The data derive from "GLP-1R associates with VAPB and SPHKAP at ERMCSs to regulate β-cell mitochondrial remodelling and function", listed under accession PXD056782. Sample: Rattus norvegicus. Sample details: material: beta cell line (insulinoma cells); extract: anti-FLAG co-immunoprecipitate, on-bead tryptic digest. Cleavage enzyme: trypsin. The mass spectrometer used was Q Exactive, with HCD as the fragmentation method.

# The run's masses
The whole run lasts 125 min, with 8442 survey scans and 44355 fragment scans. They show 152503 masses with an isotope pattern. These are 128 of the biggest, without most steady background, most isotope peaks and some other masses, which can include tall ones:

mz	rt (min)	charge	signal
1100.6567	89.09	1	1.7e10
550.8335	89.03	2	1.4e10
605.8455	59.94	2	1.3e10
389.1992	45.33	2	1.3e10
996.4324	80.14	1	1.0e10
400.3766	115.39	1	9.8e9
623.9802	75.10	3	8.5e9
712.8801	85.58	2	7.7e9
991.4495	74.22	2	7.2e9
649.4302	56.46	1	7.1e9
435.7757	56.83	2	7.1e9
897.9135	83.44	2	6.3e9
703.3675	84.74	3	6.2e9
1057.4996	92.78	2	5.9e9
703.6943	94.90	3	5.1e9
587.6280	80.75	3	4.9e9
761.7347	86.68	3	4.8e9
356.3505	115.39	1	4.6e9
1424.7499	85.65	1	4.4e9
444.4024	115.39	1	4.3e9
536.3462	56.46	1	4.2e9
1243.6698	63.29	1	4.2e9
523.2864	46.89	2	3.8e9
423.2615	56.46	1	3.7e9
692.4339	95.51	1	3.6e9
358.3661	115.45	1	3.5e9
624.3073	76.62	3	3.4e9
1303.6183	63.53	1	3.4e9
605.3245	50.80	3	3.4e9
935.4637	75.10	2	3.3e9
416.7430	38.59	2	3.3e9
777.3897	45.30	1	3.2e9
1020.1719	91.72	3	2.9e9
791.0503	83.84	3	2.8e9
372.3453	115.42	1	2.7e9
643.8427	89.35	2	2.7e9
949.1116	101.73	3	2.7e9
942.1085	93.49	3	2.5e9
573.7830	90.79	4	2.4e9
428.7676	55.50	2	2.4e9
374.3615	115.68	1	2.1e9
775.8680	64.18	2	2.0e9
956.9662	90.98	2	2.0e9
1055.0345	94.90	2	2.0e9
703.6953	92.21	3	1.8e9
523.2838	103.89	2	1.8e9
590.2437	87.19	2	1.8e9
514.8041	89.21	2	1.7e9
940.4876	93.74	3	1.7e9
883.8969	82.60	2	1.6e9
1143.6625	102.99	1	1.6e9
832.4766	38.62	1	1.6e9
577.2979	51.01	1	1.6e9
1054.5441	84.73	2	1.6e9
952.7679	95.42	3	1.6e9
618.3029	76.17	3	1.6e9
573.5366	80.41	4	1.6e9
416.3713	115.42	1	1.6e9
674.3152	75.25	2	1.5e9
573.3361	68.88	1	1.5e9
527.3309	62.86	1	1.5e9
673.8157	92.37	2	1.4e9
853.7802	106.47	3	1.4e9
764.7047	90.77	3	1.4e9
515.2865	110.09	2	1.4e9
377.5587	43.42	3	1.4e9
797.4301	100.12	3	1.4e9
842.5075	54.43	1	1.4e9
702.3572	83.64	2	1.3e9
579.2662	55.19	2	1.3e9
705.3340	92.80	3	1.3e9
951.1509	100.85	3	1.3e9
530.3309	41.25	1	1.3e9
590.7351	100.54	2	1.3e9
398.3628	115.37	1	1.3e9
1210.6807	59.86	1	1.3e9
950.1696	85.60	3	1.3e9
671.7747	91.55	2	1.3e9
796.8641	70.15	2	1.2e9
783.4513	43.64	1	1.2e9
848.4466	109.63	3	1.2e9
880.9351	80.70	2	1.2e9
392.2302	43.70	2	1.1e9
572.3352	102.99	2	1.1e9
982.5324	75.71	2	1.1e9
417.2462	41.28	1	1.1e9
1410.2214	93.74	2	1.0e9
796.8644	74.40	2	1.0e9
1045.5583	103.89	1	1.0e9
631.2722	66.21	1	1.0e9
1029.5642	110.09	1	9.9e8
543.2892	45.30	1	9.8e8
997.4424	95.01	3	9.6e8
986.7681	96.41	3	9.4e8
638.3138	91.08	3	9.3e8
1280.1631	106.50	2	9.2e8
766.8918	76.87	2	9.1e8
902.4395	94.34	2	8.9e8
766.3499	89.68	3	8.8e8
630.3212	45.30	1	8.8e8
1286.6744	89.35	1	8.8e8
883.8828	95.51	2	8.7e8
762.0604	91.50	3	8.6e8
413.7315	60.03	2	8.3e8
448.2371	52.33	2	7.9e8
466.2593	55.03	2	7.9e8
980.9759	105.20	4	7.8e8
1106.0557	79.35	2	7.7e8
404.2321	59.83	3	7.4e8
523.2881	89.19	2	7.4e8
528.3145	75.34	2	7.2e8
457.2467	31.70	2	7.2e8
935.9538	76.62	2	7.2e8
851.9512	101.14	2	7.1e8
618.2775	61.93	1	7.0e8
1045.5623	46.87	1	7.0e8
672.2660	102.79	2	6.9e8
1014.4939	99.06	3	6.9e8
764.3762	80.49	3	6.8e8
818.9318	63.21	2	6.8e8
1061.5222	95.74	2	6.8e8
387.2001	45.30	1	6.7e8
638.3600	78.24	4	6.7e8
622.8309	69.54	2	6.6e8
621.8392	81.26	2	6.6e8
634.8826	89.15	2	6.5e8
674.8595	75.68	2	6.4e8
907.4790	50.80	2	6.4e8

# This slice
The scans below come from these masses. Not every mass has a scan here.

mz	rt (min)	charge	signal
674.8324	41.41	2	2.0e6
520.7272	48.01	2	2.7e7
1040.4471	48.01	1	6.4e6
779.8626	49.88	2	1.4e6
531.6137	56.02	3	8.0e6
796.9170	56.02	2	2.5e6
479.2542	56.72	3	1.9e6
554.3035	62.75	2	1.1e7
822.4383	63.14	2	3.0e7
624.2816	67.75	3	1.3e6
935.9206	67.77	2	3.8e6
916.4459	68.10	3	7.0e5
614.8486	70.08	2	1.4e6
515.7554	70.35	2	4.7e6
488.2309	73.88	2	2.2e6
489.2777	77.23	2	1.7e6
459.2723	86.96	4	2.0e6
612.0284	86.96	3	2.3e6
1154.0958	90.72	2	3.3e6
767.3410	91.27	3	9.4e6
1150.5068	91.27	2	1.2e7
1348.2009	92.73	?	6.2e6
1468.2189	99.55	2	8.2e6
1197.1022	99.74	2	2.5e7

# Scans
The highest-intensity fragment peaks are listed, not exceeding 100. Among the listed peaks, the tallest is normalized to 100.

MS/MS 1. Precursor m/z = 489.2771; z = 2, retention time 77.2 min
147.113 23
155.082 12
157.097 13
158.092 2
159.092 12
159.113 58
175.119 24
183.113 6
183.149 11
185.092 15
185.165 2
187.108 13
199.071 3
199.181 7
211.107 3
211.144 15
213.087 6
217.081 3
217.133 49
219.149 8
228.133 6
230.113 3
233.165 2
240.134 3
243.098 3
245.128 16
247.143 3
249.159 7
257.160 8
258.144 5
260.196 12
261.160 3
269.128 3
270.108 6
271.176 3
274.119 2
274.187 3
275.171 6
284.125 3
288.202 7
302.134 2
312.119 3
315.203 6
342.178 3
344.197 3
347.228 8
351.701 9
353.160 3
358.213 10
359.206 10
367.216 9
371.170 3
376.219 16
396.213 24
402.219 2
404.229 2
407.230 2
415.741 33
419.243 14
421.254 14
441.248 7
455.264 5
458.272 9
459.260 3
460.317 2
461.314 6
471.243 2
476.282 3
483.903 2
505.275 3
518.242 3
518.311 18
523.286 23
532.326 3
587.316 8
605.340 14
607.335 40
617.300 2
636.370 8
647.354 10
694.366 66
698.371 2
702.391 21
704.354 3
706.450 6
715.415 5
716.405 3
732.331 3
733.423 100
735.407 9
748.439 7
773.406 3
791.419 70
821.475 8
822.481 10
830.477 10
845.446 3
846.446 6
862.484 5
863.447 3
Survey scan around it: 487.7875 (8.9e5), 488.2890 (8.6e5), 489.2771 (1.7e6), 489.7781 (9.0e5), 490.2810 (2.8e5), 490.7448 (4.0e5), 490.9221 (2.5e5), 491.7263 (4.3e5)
Peptide matches:
* FPPLFTQK - 0.99
Fragment ions:
147.113	y1
275.171	y2
376.219	y3
523.286	y4
636.370	y5
733.423	y6
367.216	y6(2+)
830.477	y7
415.741	y7(2+)
245.128	b2
342.178	b3
455.264	b4
257.160	y2-18
258.144	y2-17
505.275	y4-18
715.415	y6-18
407.230	y7-17(2+)
217.133	a2
358.213	internal-PLF
459.260	internal-PLFT
587.316	internal-PLFTQ

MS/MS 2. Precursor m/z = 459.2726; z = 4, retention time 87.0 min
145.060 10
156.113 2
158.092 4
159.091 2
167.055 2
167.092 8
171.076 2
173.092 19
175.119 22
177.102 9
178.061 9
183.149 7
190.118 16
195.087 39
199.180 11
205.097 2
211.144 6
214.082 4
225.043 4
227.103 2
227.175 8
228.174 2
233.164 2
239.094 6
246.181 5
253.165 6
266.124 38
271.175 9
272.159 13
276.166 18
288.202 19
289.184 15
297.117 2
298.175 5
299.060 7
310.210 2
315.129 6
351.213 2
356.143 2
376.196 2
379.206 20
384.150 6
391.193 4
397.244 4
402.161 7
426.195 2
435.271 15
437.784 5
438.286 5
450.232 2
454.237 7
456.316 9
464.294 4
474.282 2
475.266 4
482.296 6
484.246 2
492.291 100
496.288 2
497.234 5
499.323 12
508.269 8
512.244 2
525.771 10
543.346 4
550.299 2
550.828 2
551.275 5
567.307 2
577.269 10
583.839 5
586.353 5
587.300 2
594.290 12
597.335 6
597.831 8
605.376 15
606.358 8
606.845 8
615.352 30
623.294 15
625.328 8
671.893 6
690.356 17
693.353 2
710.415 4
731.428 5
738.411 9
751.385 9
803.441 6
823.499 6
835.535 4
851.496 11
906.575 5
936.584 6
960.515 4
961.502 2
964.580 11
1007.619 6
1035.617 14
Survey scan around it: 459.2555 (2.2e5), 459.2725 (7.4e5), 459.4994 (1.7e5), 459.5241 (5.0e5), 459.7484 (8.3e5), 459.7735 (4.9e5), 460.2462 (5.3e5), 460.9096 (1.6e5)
Peptide matches:
* GHALLILRPEELGFLR - 0.99
Fragment ions:
175.119	y1
288.202	y2
435.271	y3
960.515	y8
195.087	b2
266.124	b3
379.206	b4
492.291	b5
605.376	b6
437.784	b8(2+)
550.828	b10(2+)
615.352	b11(2+)
671.893	b12(2+)
158.092	y1-17
271.175	y2-17
475.266	y4-17
550.299	y9-17(2+)
474.282	b5-18
167.092	a2
351.213	a4
464.294	a5
177.102	internal-GF-28
199.180	internal-LL-28
205.097	internal-GF
227.103	internal-PE
227.175	internal-LL
356.143	internal-PEE
496.288	internal-LRPE
512.244	internal-RPEE

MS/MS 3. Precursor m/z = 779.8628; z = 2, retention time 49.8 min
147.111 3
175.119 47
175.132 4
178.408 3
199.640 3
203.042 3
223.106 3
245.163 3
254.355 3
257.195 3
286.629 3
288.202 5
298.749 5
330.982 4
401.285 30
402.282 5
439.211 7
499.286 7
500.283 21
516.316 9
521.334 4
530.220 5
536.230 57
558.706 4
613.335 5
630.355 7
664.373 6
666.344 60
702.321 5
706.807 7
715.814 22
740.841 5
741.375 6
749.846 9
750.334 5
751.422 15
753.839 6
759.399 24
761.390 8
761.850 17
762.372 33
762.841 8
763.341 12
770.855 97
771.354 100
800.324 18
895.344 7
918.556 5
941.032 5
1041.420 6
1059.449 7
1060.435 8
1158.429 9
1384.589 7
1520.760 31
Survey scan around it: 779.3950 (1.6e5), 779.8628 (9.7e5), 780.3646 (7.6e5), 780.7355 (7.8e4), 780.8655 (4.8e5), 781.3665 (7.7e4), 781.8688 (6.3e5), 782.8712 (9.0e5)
Peptide matches:
* KKQDFDENDILR plus a calcium ion in place of two protons (+37.947 Da), site not determined - 0.90
Fragment ions:
175.119	y1
288.202	y2
401.285	y3
516.316	y4
630.355	y5
759.399	y6
1059.449	y8
530.220	y8(2+)
715.814	y11(2+)
257.195	b2
500.283	b4
800.324	b6
1158.429	b9
1384.589	b11
499.286	y4-17
613.335	y5-17
741.375	y6-18
895.344	y7-17
1041.420	y8-18
706.807	y11-18(2+)
770.855	prec-18(2+)
771.354	prec-17(2+)

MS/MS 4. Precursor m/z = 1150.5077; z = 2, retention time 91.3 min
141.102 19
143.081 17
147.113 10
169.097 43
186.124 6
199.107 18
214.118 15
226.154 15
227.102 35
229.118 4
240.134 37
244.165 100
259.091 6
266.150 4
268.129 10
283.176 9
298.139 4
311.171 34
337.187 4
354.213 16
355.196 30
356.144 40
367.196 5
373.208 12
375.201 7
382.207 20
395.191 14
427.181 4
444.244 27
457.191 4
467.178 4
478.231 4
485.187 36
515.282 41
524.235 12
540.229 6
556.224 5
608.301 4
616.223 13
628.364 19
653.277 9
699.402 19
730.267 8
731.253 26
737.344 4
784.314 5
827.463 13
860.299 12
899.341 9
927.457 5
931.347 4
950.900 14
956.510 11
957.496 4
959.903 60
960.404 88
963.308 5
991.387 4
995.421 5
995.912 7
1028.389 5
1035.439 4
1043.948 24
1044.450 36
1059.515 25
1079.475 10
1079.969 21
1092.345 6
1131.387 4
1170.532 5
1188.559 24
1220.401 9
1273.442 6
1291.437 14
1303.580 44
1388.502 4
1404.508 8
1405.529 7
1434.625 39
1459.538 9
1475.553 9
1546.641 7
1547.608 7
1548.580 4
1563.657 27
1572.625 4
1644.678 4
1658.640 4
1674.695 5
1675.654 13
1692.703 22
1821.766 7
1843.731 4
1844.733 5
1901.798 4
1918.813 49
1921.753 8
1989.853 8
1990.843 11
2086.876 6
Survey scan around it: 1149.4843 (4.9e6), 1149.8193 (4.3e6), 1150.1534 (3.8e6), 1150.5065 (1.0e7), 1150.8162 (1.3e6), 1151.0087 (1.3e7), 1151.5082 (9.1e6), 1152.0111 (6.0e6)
Peptide matches:
* AAAPAPEEEMDECEQALAAEPK - 0.99
Fragment ions:
147.113	y1
244.165	y2
373.208	y3
444.244	y4
515.282	y5
628.364	y6
699.402	y7
827.463	y8
956.510	y9
1059.515	y10
1188.559	y11
1303.580	y12
1434.625	y13
1563.657	y14
1692.703	y15
1821.766	y16
1918.813	y17
959.903	y17(2+)
1989.853	y18
995.421	y18(2+)
2086.876	y19
1043.948	y19(2+)
1079.475	y20(2+)
143.081	b2
214.118	b3
311.171	b4
382.207	b5
608.301	b7
737.344	b8
226.154	y2-18
355.196	y3-18
1170.532	y11-18
1546.641	y14-17
1674.695	y15-18
950.900	y17-18(2+)
1035.439	y19-17(2+)
186.124	a3
283.176	a4
354.213	a5
141.102	internal-AP-28
169.097	internal-AP
199.107	internal-PE-28
227.102	internal-PE
240.134	internal-AAP
259.091	internal-EE
266.150	internal-PAP
298.139	internal-APE
337.187	internal-APAP
356.144	internal-PEE
395.191	internal-PAPE
427.181	internal-APEE
485.187	internal-PEEE
524.235	internal-PAPEE
616.223	internal-PEEEM
653.277	internal-PAPEEE
731.253	internal-PEEEMD
960.404	y17(2+)+i
1044.450	y19(2+)+i
1079.969	y20(2+)+i
1990.843	y18+i

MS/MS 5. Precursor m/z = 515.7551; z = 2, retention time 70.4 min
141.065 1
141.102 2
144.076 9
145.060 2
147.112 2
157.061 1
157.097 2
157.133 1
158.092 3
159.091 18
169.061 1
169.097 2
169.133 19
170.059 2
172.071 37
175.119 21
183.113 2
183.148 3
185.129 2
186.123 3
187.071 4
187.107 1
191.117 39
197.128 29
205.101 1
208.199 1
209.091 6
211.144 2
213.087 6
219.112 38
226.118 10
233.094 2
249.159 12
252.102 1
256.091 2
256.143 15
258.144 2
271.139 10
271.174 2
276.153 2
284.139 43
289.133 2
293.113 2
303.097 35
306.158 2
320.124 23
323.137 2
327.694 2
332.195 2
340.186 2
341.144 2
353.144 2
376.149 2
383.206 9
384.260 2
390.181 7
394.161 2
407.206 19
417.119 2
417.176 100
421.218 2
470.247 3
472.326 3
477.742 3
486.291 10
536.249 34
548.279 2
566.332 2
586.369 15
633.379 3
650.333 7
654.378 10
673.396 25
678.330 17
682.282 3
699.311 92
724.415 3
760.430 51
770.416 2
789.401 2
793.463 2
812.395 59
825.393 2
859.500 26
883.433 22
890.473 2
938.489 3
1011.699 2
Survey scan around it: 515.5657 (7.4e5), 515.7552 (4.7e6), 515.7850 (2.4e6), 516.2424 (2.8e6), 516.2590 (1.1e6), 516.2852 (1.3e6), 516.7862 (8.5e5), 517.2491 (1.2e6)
Peptide matches:
* FAIYETMR - 0.99
Fragment ions:
175.119	y1
306.158	y2
407.206	y3
536.249	y4
699.311	y5
812.395	y6
883.433	y7
219.112	b2
332.195	b3
158.092	y1-17
289.133	y2-17
390.181	y3-17
682.282	y5-17
191.117	a2
376.149	internal-YET-18
394.161	internal-YET

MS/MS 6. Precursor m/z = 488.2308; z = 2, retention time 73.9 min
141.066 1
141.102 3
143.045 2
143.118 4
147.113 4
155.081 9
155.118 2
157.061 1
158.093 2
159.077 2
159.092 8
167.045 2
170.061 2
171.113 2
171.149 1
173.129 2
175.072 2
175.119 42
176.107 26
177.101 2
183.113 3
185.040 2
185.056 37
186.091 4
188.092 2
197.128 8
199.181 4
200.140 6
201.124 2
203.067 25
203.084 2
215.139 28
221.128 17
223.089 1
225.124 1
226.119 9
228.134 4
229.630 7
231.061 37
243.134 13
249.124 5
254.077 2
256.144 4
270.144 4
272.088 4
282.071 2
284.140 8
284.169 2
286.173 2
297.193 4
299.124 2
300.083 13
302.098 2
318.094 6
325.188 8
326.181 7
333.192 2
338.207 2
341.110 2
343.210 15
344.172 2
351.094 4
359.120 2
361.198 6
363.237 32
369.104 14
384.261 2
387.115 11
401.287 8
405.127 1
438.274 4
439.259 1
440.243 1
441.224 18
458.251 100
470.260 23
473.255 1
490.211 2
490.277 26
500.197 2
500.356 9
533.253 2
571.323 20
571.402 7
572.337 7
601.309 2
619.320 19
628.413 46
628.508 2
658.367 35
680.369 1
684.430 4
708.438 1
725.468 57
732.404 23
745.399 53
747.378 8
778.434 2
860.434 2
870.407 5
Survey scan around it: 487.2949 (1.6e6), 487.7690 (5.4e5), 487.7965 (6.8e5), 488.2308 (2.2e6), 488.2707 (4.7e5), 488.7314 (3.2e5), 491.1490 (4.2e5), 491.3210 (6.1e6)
Peptide matches:
* DN[Deamidated]SSLPWR - 0.99
Fragment ions:
175.119	y1
361.198	y2
458.251	y3
286.173	y4(2+)
658.367	y5
745.399	y6
860.434	y7
231.061	b2
318.094	b3
405.127	b4
158.093	y1-17
344.172	y2-17
440.243	y3-18
441.224	y3-17
300.083	b3-18
387.115	b4-18
500.197	b5-18
203.067	a2
159.092	W immonium

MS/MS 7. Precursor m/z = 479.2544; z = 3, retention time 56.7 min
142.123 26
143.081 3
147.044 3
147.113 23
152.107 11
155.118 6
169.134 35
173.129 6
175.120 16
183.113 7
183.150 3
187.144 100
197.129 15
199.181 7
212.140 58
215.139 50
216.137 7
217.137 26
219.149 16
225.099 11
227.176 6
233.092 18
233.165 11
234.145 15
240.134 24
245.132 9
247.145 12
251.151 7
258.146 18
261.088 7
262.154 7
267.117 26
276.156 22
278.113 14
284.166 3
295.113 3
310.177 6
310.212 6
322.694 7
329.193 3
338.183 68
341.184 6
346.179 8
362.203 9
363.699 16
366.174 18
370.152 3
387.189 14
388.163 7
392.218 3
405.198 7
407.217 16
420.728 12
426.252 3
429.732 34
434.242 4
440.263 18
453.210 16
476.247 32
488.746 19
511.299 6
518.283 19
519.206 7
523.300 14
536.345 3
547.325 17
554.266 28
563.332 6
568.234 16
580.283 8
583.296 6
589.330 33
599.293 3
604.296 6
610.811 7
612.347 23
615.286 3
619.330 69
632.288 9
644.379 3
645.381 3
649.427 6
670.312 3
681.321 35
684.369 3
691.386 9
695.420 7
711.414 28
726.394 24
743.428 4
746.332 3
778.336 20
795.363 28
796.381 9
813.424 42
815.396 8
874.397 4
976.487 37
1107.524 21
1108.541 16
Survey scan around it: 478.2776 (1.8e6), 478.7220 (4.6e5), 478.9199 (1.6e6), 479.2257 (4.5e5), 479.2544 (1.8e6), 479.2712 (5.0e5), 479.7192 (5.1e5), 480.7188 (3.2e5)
Peptide matches:
* LTIMYSHINGASK picked at isotope +1 - 0.99
Fragment ions:
147.113	y1
234.145	y2
362.203	y4
476.247	y5
589.330	y6
726.394	y7
363.699	y7(2+)
813.424	y8
407.217	y8(2+)
976.487	y9
488.746	y9(2+)
1107.524	y10
554.266	y10(2+)
610.811	y11(2+)
215.139	b2
216.137	y2-18
197.129	b2-18
310.212	b3-18
187.144	a2
338.183	internal-SHI
346.179	internal-TIM
370.152	internal-YSH-18
388.163	internal-YSH
519.206	internal-MYSH

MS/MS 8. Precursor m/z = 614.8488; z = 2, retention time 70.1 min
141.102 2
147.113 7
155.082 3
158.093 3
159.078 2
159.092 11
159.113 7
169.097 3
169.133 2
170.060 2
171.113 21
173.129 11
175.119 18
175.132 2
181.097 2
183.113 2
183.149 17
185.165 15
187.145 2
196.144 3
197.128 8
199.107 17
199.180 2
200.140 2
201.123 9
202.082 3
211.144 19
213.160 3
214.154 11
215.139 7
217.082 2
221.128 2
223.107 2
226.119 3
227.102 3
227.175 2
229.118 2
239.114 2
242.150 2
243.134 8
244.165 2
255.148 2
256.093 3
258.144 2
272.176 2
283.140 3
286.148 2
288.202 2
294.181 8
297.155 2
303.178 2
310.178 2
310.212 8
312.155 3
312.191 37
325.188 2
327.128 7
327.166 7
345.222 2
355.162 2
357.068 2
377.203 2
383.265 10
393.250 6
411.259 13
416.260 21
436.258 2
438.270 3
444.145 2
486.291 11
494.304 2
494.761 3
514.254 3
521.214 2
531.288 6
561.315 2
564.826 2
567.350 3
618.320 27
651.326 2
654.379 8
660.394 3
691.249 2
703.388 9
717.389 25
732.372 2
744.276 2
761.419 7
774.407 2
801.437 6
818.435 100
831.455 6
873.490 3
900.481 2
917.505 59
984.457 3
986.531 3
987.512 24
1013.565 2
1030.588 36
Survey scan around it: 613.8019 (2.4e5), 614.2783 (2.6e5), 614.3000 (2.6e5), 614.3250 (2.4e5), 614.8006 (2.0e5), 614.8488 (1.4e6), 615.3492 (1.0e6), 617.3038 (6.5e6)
Peptide matches:
* TPLVTVSDLQR - 0.99
Fragment ions:
175.119	y1
303.178	y2
416.260	y3
531.288	y4
618.320	y5
717.389	y6
818.435	y7
917.505	y8
1030.588	y9
199.107	b2
312.191	b3
411.259	b4
158.093	y1-17
286.148	y2-17
900.481	y8-17
1013.565	y9-17
181.097	b2-18
294.181	b3-18
393.250	b4-18
171.113	a2
383.265	a4
173.129	internal-VT-28
183.113	internal-VT-18
183.149	internal-PL-28
185.165	internal-LV-28
201.123	internal-VT
211.144	internal-PL
213.160	internal-LV
214.154	internal-LQ-28
229.118	internal-DL
242.150	internal-LQ
310.212	internal-PLV

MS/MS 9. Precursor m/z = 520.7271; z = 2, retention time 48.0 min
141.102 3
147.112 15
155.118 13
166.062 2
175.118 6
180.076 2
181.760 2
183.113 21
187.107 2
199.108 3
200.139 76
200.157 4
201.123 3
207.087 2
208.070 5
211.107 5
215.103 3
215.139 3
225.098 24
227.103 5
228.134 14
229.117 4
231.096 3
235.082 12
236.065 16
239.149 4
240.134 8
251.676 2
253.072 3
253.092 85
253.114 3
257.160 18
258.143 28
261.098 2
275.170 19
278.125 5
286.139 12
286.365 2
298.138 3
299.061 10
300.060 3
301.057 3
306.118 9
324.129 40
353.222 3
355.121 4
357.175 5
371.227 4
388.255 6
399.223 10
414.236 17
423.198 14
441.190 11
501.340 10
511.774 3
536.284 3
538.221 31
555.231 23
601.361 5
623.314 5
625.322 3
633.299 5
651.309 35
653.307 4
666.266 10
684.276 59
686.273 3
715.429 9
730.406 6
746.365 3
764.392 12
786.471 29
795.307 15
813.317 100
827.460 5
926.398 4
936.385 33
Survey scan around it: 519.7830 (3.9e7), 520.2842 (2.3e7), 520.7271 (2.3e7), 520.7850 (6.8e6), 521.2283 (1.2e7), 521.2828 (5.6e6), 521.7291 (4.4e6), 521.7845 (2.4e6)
Peptide matches:
* NLEENYCR - 0.99
Fragment ions:
175.118	y1
278.125	y2
441.190	y3
555.231	y4
684.276	y5
813.317	y6
926.398	y7
228.134	b2
357.175	b3
261.098	y2-17
666.266	y5-18
795.307	y6-18
211.107	b2-17
200.139	a2
Probable second peptide in the scan: DHAVDLIQK (2+, m/z 519.78): y1 147.112, b2 253.092, y2 275.170, b3 324.129, y3 388.255, b4 423.198, y4 501.340, b5 538.221, b6 651.309, y6 715.429, b7 764.392, y7 786.471

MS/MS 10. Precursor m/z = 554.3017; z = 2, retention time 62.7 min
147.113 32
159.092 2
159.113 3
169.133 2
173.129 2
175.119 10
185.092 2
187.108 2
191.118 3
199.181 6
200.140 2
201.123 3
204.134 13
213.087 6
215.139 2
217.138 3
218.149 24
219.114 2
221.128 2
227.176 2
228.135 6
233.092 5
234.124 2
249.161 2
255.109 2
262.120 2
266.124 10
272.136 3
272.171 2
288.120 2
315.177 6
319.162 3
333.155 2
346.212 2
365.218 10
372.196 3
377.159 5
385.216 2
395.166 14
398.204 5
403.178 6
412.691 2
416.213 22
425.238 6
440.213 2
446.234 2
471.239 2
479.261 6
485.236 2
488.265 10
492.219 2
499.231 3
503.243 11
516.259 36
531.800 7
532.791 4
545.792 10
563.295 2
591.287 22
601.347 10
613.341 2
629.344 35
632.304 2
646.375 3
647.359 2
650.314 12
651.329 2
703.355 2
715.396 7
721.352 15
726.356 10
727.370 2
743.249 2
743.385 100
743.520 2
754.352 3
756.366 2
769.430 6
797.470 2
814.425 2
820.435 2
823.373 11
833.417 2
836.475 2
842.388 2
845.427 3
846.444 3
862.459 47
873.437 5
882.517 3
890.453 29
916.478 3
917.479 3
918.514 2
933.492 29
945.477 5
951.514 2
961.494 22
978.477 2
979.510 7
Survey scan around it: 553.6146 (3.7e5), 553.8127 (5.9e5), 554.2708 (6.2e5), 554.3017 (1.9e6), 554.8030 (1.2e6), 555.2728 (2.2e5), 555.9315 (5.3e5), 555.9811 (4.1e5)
Peptide matches:
* RDMILNFAK - 0.99
Fragment ions:
147.113	y1
218.149	y2
365.218	y3
479.261	y4
836.475	y7
272.136	b2
403.178	b3
516.259	b4
629.344	b5
315.177	b5(2+)
743.385	b6
372.196	b6(2+)
890.453	b7
961.494	b8
200.140	y2-18
201.123	y2-17
933.492	y8-18
255.109	b2-17
499.231	b4-17
726.356	b6-17
873.437	b7-17
488.265	a4
601.347	a5
715.396	a6
862.459	a7
545.792	prec-17(2+)
191.118	internal-FA-28
199.181	internal-IL-28
219.114	internal-FA
227.176	internal-IL
228.135	internal-LN
234.124	internal-NF-28
262.120	internal-NF
333.155	internal-NFA

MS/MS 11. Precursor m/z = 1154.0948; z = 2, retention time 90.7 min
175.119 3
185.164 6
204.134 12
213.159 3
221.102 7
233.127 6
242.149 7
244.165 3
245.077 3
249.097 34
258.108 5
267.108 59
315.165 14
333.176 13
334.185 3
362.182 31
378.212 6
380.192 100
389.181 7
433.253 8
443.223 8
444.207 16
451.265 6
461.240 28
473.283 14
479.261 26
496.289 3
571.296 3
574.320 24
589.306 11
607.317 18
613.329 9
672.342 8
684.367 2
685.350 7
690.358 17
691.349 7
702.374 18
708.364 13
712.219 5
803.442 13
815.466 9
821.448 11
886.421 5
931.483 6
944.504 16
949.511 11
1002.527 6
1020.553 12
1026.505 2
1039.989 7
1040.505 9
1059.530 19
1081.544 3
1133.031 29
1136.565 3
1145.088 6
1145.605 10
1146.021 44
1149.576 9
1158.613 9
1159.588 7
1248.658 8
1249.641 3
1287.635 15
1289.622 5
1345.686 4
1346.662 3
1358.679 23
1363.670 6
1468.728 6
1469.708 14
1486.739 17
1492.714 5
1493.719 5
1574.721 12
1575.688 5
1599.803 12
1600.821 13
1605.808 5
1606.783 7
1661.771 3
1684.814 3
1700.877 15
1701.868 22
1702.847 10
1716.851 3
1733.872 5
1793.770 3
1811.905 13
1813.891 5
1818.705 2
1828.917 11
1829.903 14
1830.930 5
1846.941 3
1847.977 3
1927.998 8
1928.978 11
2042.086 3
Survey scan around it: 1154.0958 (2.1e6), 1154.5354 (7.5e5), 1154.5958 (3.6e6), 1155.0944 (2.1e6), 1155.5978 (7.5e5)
Peptide matches:
* EHLVQTLQAEVDELQIQEGK - 0.99
Fragment ions:
204.134	y2
333.176	y3
461.240	y4
574.320	y5
702.374	y6
815.466	y7
944.504	y8
1059.530	y9
1158.613	y10
1287.635	y11
1358.679	y12
1486.739	y13
1599.803	y14
1700.877	y15
1828.917	y16
1927.998	y17
267.108	b2
380.192	b3
479.261	b4
607.317	b5
708.364	b6
821.448	b7
949.511	b8
1020.553	b9
1149.576	b10
1248.658	b11
1363.670	b12
1492.714	b13
1605.808	b14
1733.872	b15
1846.941	b16
315.165	y3-18
443.223	y4-18
444.207	y4-17
684.367	y6-18
685.350	y6-17
571.296	y10-17(2+)
1468.728	y13-18
1469.708	y13-17
1811.905	y16-17
249.097	b2-18
362.182	b3-18
589.306	b5-18
690.358	b6-18
691.349	b6-17
803.442	b7-18
931.483	b8-18
1002.527	b9-18
1345.686	b12-18
1346.662	b12-17
1716.851	b15-17
1829.903	b16-17
451.265	a4
1145.088	prec-18(2+)
185.164	internal-LV-28
213.159	internal-LV
242.149	internal-LQ
245.077	internal-DE
258.108	internal-QE
1493.719	b13+i
1701.868	y15+i

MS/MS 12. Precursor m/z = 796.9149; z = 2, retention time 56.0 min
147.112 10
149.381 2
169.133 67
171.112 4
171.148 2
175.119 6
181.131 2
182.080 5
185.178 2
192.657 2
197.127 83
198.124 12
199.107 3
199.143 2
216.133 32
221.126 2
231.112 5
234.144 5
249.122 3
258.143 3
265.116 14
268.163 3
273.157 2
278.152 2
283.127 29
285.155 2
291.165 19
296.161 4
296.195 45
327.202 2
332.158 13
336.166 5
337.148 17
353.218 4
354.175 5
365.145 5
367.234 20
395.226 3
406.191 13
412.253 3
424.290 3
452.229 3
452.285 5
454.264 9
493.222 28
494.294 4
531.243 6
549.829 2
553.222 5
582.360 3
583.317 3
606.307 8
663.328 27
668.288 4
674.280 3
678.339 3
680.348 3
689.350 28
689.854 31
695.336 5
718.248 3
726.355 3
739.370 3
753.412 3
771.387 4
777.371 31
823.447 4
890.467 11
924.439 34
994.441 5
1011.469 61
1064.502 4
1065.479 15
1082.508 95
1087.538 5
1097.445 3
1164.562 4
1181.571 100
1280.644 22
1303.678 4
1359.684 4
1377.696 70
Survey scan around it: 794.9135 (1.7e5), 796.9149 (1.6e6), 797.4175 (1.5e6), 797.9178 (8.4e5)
Peptide matches:
* SKPVVASFNGLSDGSK - 0.99
Fragment ions:
147.112	y1
234.144	y2
291.165	y3
406.191	y4
493.222	y5
606.307	y6
663.328	y7
777.371	y8
924.439	y9
1011.469	y10
1082.508	y11
1181.571	y12
1280.644	y13
1377.696	y14
689.350	y14(2+)
216.133	b2
412.253	b4
582.360	b6
1359.684	b14
680.348	b14(2+)
273.157	y3-18
994.441	y10-17
1064.502	y11-18
1065.479	y11-17
198.124	b2-18
199.107	b2-17
296.161	b3-17
395.226	b4-17
494.294	b5-17
169.133	internal-PV-28
171.112	internal-VA
171.148	internal-VV-28
197.127	internal-PV
199.143	internal-VV
258.143	internal-VAS
285.155	internal-NGL
296.195	internal-PVV
367.234	internal-PVVA
424.290	internal-KPVV
454.264	internal-PVVAS
689.854	y14(2+)+i

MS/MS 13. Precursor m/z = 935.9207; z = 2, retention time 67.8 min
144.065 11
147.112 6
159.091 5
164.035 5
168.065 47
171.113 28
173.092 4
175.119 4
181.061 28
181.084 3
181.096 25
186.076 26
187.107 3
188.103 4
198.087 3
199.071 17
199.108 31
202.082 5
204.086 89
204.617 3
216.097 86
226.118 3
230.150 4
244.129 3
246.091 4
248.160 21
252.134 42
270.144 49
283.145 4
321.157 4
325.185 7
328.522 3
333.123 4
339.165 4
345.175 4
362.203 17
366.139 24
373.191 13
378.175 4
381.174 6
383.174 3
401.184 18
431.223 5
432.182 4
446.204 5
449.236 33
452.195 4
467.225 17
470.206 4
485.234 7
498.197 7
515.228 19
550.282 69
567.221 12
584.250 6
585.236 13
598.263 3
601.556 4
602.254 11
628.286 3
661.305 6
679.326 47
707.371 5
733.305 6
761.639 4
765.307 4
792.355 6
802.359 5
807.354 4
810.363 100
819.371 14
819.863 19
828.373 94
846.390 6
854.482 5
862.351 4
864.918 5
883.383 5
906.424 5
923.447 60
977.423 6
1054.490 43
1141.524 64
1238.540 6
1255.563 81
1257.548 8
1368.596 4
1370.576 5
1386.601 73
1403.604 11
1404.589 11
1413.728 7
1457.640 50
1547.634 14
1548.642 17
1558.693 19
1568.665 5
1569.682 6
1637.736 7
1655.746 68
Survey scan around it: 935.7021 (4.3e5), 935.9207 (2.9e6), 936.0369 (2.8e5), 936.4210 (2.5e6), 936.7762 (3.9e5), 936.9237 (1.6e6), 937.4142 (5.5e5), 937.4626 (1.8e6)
Peptide matches:
* SQPTAMNSMIMETSNTK - 0.99
Fragment ions:
147.112	y1
248.160	y2
362.203	y3
449.236	y4
550.282	y5
679.326	y6
810.363	y7
923.447	y8
1054.490	y9
1141.524	y10
1255.563	y11
628.286	y11(2+)
1386.601	y12
1457.640	y13
1558.693	y14
1655.746	y15
828.373	y15(2+)
216.097	b2
485.234	b5
230.150	y2-18
345.175	y3-17
431.223	y4-18
792.355	y7-18
906.424	y8-17
1238.540	y11-17
1368.596	y12-18
1637.736	y15-18
819.371	y15-18(2+)
819.863	y15-17(2+)
198.087	b2-18
199.071	b2-17
467.225	b5-18
598.263	b6-18
1404.589	b13-18
188.103	a2
171.113	internal-PT-28
173.092	internal-TA
181.096	internal-PT-18
199.108	internal-PT
202.082	internal-NS
226.118	internal-QP
246.091	internal-MN
252.134	internal-PTA-18
270.144	internal-PTA
333.123	internal-MNS
401.184	internal-PTAM
446.204	internal-NSMI
515.228	internal-PTAMN

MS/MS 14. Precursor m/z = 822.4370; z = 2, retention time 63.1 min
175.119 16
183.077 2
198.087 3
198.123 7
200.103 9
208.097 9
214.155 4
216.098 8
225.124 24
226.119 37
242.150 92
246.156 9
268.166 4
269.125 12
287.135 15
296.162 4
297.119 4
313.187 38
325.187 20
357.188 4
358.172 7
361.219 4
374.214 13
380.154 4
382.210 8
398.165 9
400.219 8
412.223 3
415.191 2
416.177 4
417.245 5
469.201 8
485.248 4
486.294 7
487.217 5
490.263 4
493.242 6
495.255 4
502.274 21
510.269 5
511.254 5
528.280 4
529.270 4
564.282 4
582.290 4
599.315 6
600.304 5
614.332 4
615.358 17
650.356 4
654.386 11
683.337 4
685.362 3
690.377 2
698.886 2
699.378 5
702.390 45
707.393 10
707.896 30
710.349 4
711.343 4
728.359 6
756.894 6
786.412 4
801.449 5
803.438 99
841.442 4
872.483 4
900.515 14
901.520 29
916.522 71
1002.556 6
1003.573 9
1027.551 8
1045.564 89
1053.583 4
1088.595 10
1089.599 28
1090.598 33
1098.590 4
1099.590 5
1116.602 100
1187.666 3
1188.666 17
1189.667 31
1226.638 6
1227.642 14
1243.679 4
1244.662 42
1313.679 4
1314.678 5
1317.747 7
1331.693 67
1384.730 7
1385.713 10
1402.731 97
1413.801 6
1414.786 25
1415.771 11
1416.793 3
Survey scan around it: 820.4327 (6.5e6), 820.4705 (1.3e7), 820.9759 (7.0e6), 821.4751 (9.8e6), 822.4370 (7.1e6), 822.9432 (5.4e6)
Peptide matches:
* LQASQAEITSLQQAR - 0.99
Fragment ions:
175.119	y1
246.156	y2
374.214	y3
502.274	y4
615.358	y5
702.390	y6
803.438	y7
916.522	y8
1045.564	y9
1116.602	y10
1244.662	y11
1331.693	y12
1402.731	y13
242.150	b2
313.187	b3
400.219	b4
528.280	b5
599.315	b6
728.359	b7
841.442	b8
357.188	y3-17
485.248	y4-17
685.362	y6-17
786.412	y7-17
1027.551	y9-18
1098.590	y10-18
1227.642	y11-17
1313.679	y12-18
1314.678	y12-17
1384.730	y13-18
1385.713	y13-17
756.894	y14-18(2+)
225.124	b2-17
296.162	b3-17
382.210	b4-18
510.269	b5-18
511.254	b5-17
582.290	b6-17
710.349	b7-18
214.155	a2
198.087	internal-SQ-18
200.103	internal-QA
216.098	internal-SQ
269.125	internal-QAS-18
287.135	internal-QAS
358.172	internal-ASQA
415.191	internal-QASQ
416.177	internal-SQAE
1099.590	y10-18+i

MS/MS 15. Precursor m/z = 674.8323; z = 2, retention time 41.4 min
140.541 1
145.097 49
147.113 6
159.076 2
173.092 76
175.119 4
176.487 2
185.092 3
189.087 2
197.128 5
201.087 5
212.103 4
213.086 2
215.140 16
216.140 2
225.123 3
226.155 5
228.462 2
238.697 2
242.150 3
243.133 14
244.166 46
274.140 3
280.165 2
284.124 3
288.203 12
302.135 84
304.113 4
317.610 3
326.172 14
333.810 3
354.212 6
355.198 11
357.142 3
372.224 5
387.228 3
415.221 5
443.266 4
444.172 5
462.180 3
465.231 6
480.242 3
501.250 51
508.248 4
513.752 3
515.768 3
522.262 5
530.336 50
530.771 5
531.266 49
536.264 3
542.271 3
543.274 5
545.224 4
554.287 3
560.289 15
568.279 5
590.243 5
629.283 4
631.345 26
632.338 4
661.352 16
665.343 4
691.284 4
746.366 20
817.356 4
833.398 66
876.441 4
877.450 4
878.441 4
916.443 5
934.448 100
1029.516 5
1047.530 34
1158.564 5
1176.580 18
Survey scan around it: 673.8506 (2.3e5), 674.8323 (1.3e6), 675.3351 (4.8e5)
Peptide matches:
* TAELTSDTSAQPK - 0.99
Fragment ions:
147.113	y1
244.166	y2
372.224	y3
443.266	y4
631.345	y6
746.366	y7
833.398	y8
934.448	y9
1047.530	y10
1176.580	y11
173.092	b2
302.135	b3
415.221	b4
226.155	y2-18
354.212	y3-18
355.198	y3-17
916.443	y9-18
1029.516	y10-18
1158.564	y11-18
284.124	b3-18
145.097	a2
274.140	a3
159.076	internal-SA
189.087	internal-TS
197.128	internal-LT-18
201.087	internal-AE
215.140	internal-LT
225.123	internal-EL-18
243.133	internal-EL
304.113	internal-TSD

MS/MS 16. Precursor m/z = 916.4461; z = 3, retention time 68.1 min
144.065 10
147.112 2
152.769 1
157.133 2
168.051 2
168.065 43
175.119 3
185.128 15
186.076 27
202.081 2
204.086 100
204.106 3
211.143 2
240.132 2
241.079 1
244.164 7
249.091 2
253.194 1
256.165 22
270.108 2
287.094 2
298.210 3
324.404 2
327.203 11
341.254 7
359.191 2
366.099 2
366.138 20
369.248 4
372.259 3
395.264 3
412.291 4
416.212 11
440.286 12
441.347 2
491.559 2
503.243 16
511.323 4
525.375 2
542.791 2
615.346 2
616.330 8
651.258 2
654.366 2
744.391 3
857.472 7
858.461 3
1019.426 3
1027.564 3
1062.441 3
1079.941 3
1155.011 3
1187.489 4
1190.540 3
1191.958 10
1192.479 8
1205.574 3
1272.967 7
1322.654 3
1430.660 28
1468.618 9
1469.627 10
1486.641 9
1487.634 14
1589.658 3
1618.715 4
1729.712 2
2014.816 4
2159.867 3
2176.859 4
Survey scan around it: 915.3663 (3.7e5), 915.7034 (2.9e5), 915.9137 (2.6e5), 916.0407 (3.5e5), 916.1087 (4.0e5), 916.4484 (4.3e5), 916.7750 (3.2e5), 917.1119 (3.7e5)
Peptide matches:
* LAALALASSENSSTPEECEEVNEKPK picked at isotope +1 - 0.80
* LAALALASSEN[Deamidated]SSTPEECEEVNEKPK - 0.05
Fragment ions under the best match:
147.112	y1
244.164	y2
372.259	y3
615.346	y5
1618.715	y14
185.128	b2
256.165	b3
369.248	b4
440.286	b5
157.133	a2
341.254	a4
412.291	a5

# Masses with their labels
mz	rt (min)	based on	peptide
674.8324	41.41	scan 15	TAELTSDTSAQPK
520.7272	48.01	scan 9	NLEENYCR
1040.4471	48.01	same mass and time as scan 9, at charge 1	NLEENYCR
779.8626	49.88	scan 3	KKQDFDENDILR and a calcium ion in place of two protons (+37.947 Da), position not fixed by the fragments
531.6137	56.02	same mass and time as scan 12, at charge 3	SKPVVASFNGLSDGSK
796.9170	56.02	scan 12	SKPVVASFNGLSDGSK
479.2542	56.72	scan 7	LTIMYSHINGASK picked at isotope +1
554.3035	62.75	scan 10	RDMILNFAK
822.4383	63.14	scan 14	LQASQAEITSLQQAR
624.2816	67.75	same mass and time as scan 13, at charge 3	SQPTAMNSMIMETSNTK
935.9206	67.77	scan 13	SQPTAMNSMIMETSNTK
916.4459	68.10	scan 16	LAALALASSENSSTPEECEEVNEKPK picked at isotope +1 (uncertain)
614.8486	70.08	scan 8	TPLVTVSDLQR
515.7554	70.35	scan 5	FAIYETMR
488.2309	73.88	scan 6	DN[Deamidated]SSLPWR
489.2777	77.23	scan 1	FPPLFTQK
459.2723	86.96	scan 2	GHALLILRPEELGFLR
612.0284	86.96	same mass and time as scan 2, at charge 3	GHALLILRPEELGFLR
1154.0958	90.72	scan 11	EHLVQTLQAEVDELQIQEGK
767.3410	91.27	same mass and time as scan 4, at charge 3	AAAPAPEEEMDECEQALAAEPK
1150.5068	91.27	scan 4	AAAPAPEEEMDECEQALAAEPK
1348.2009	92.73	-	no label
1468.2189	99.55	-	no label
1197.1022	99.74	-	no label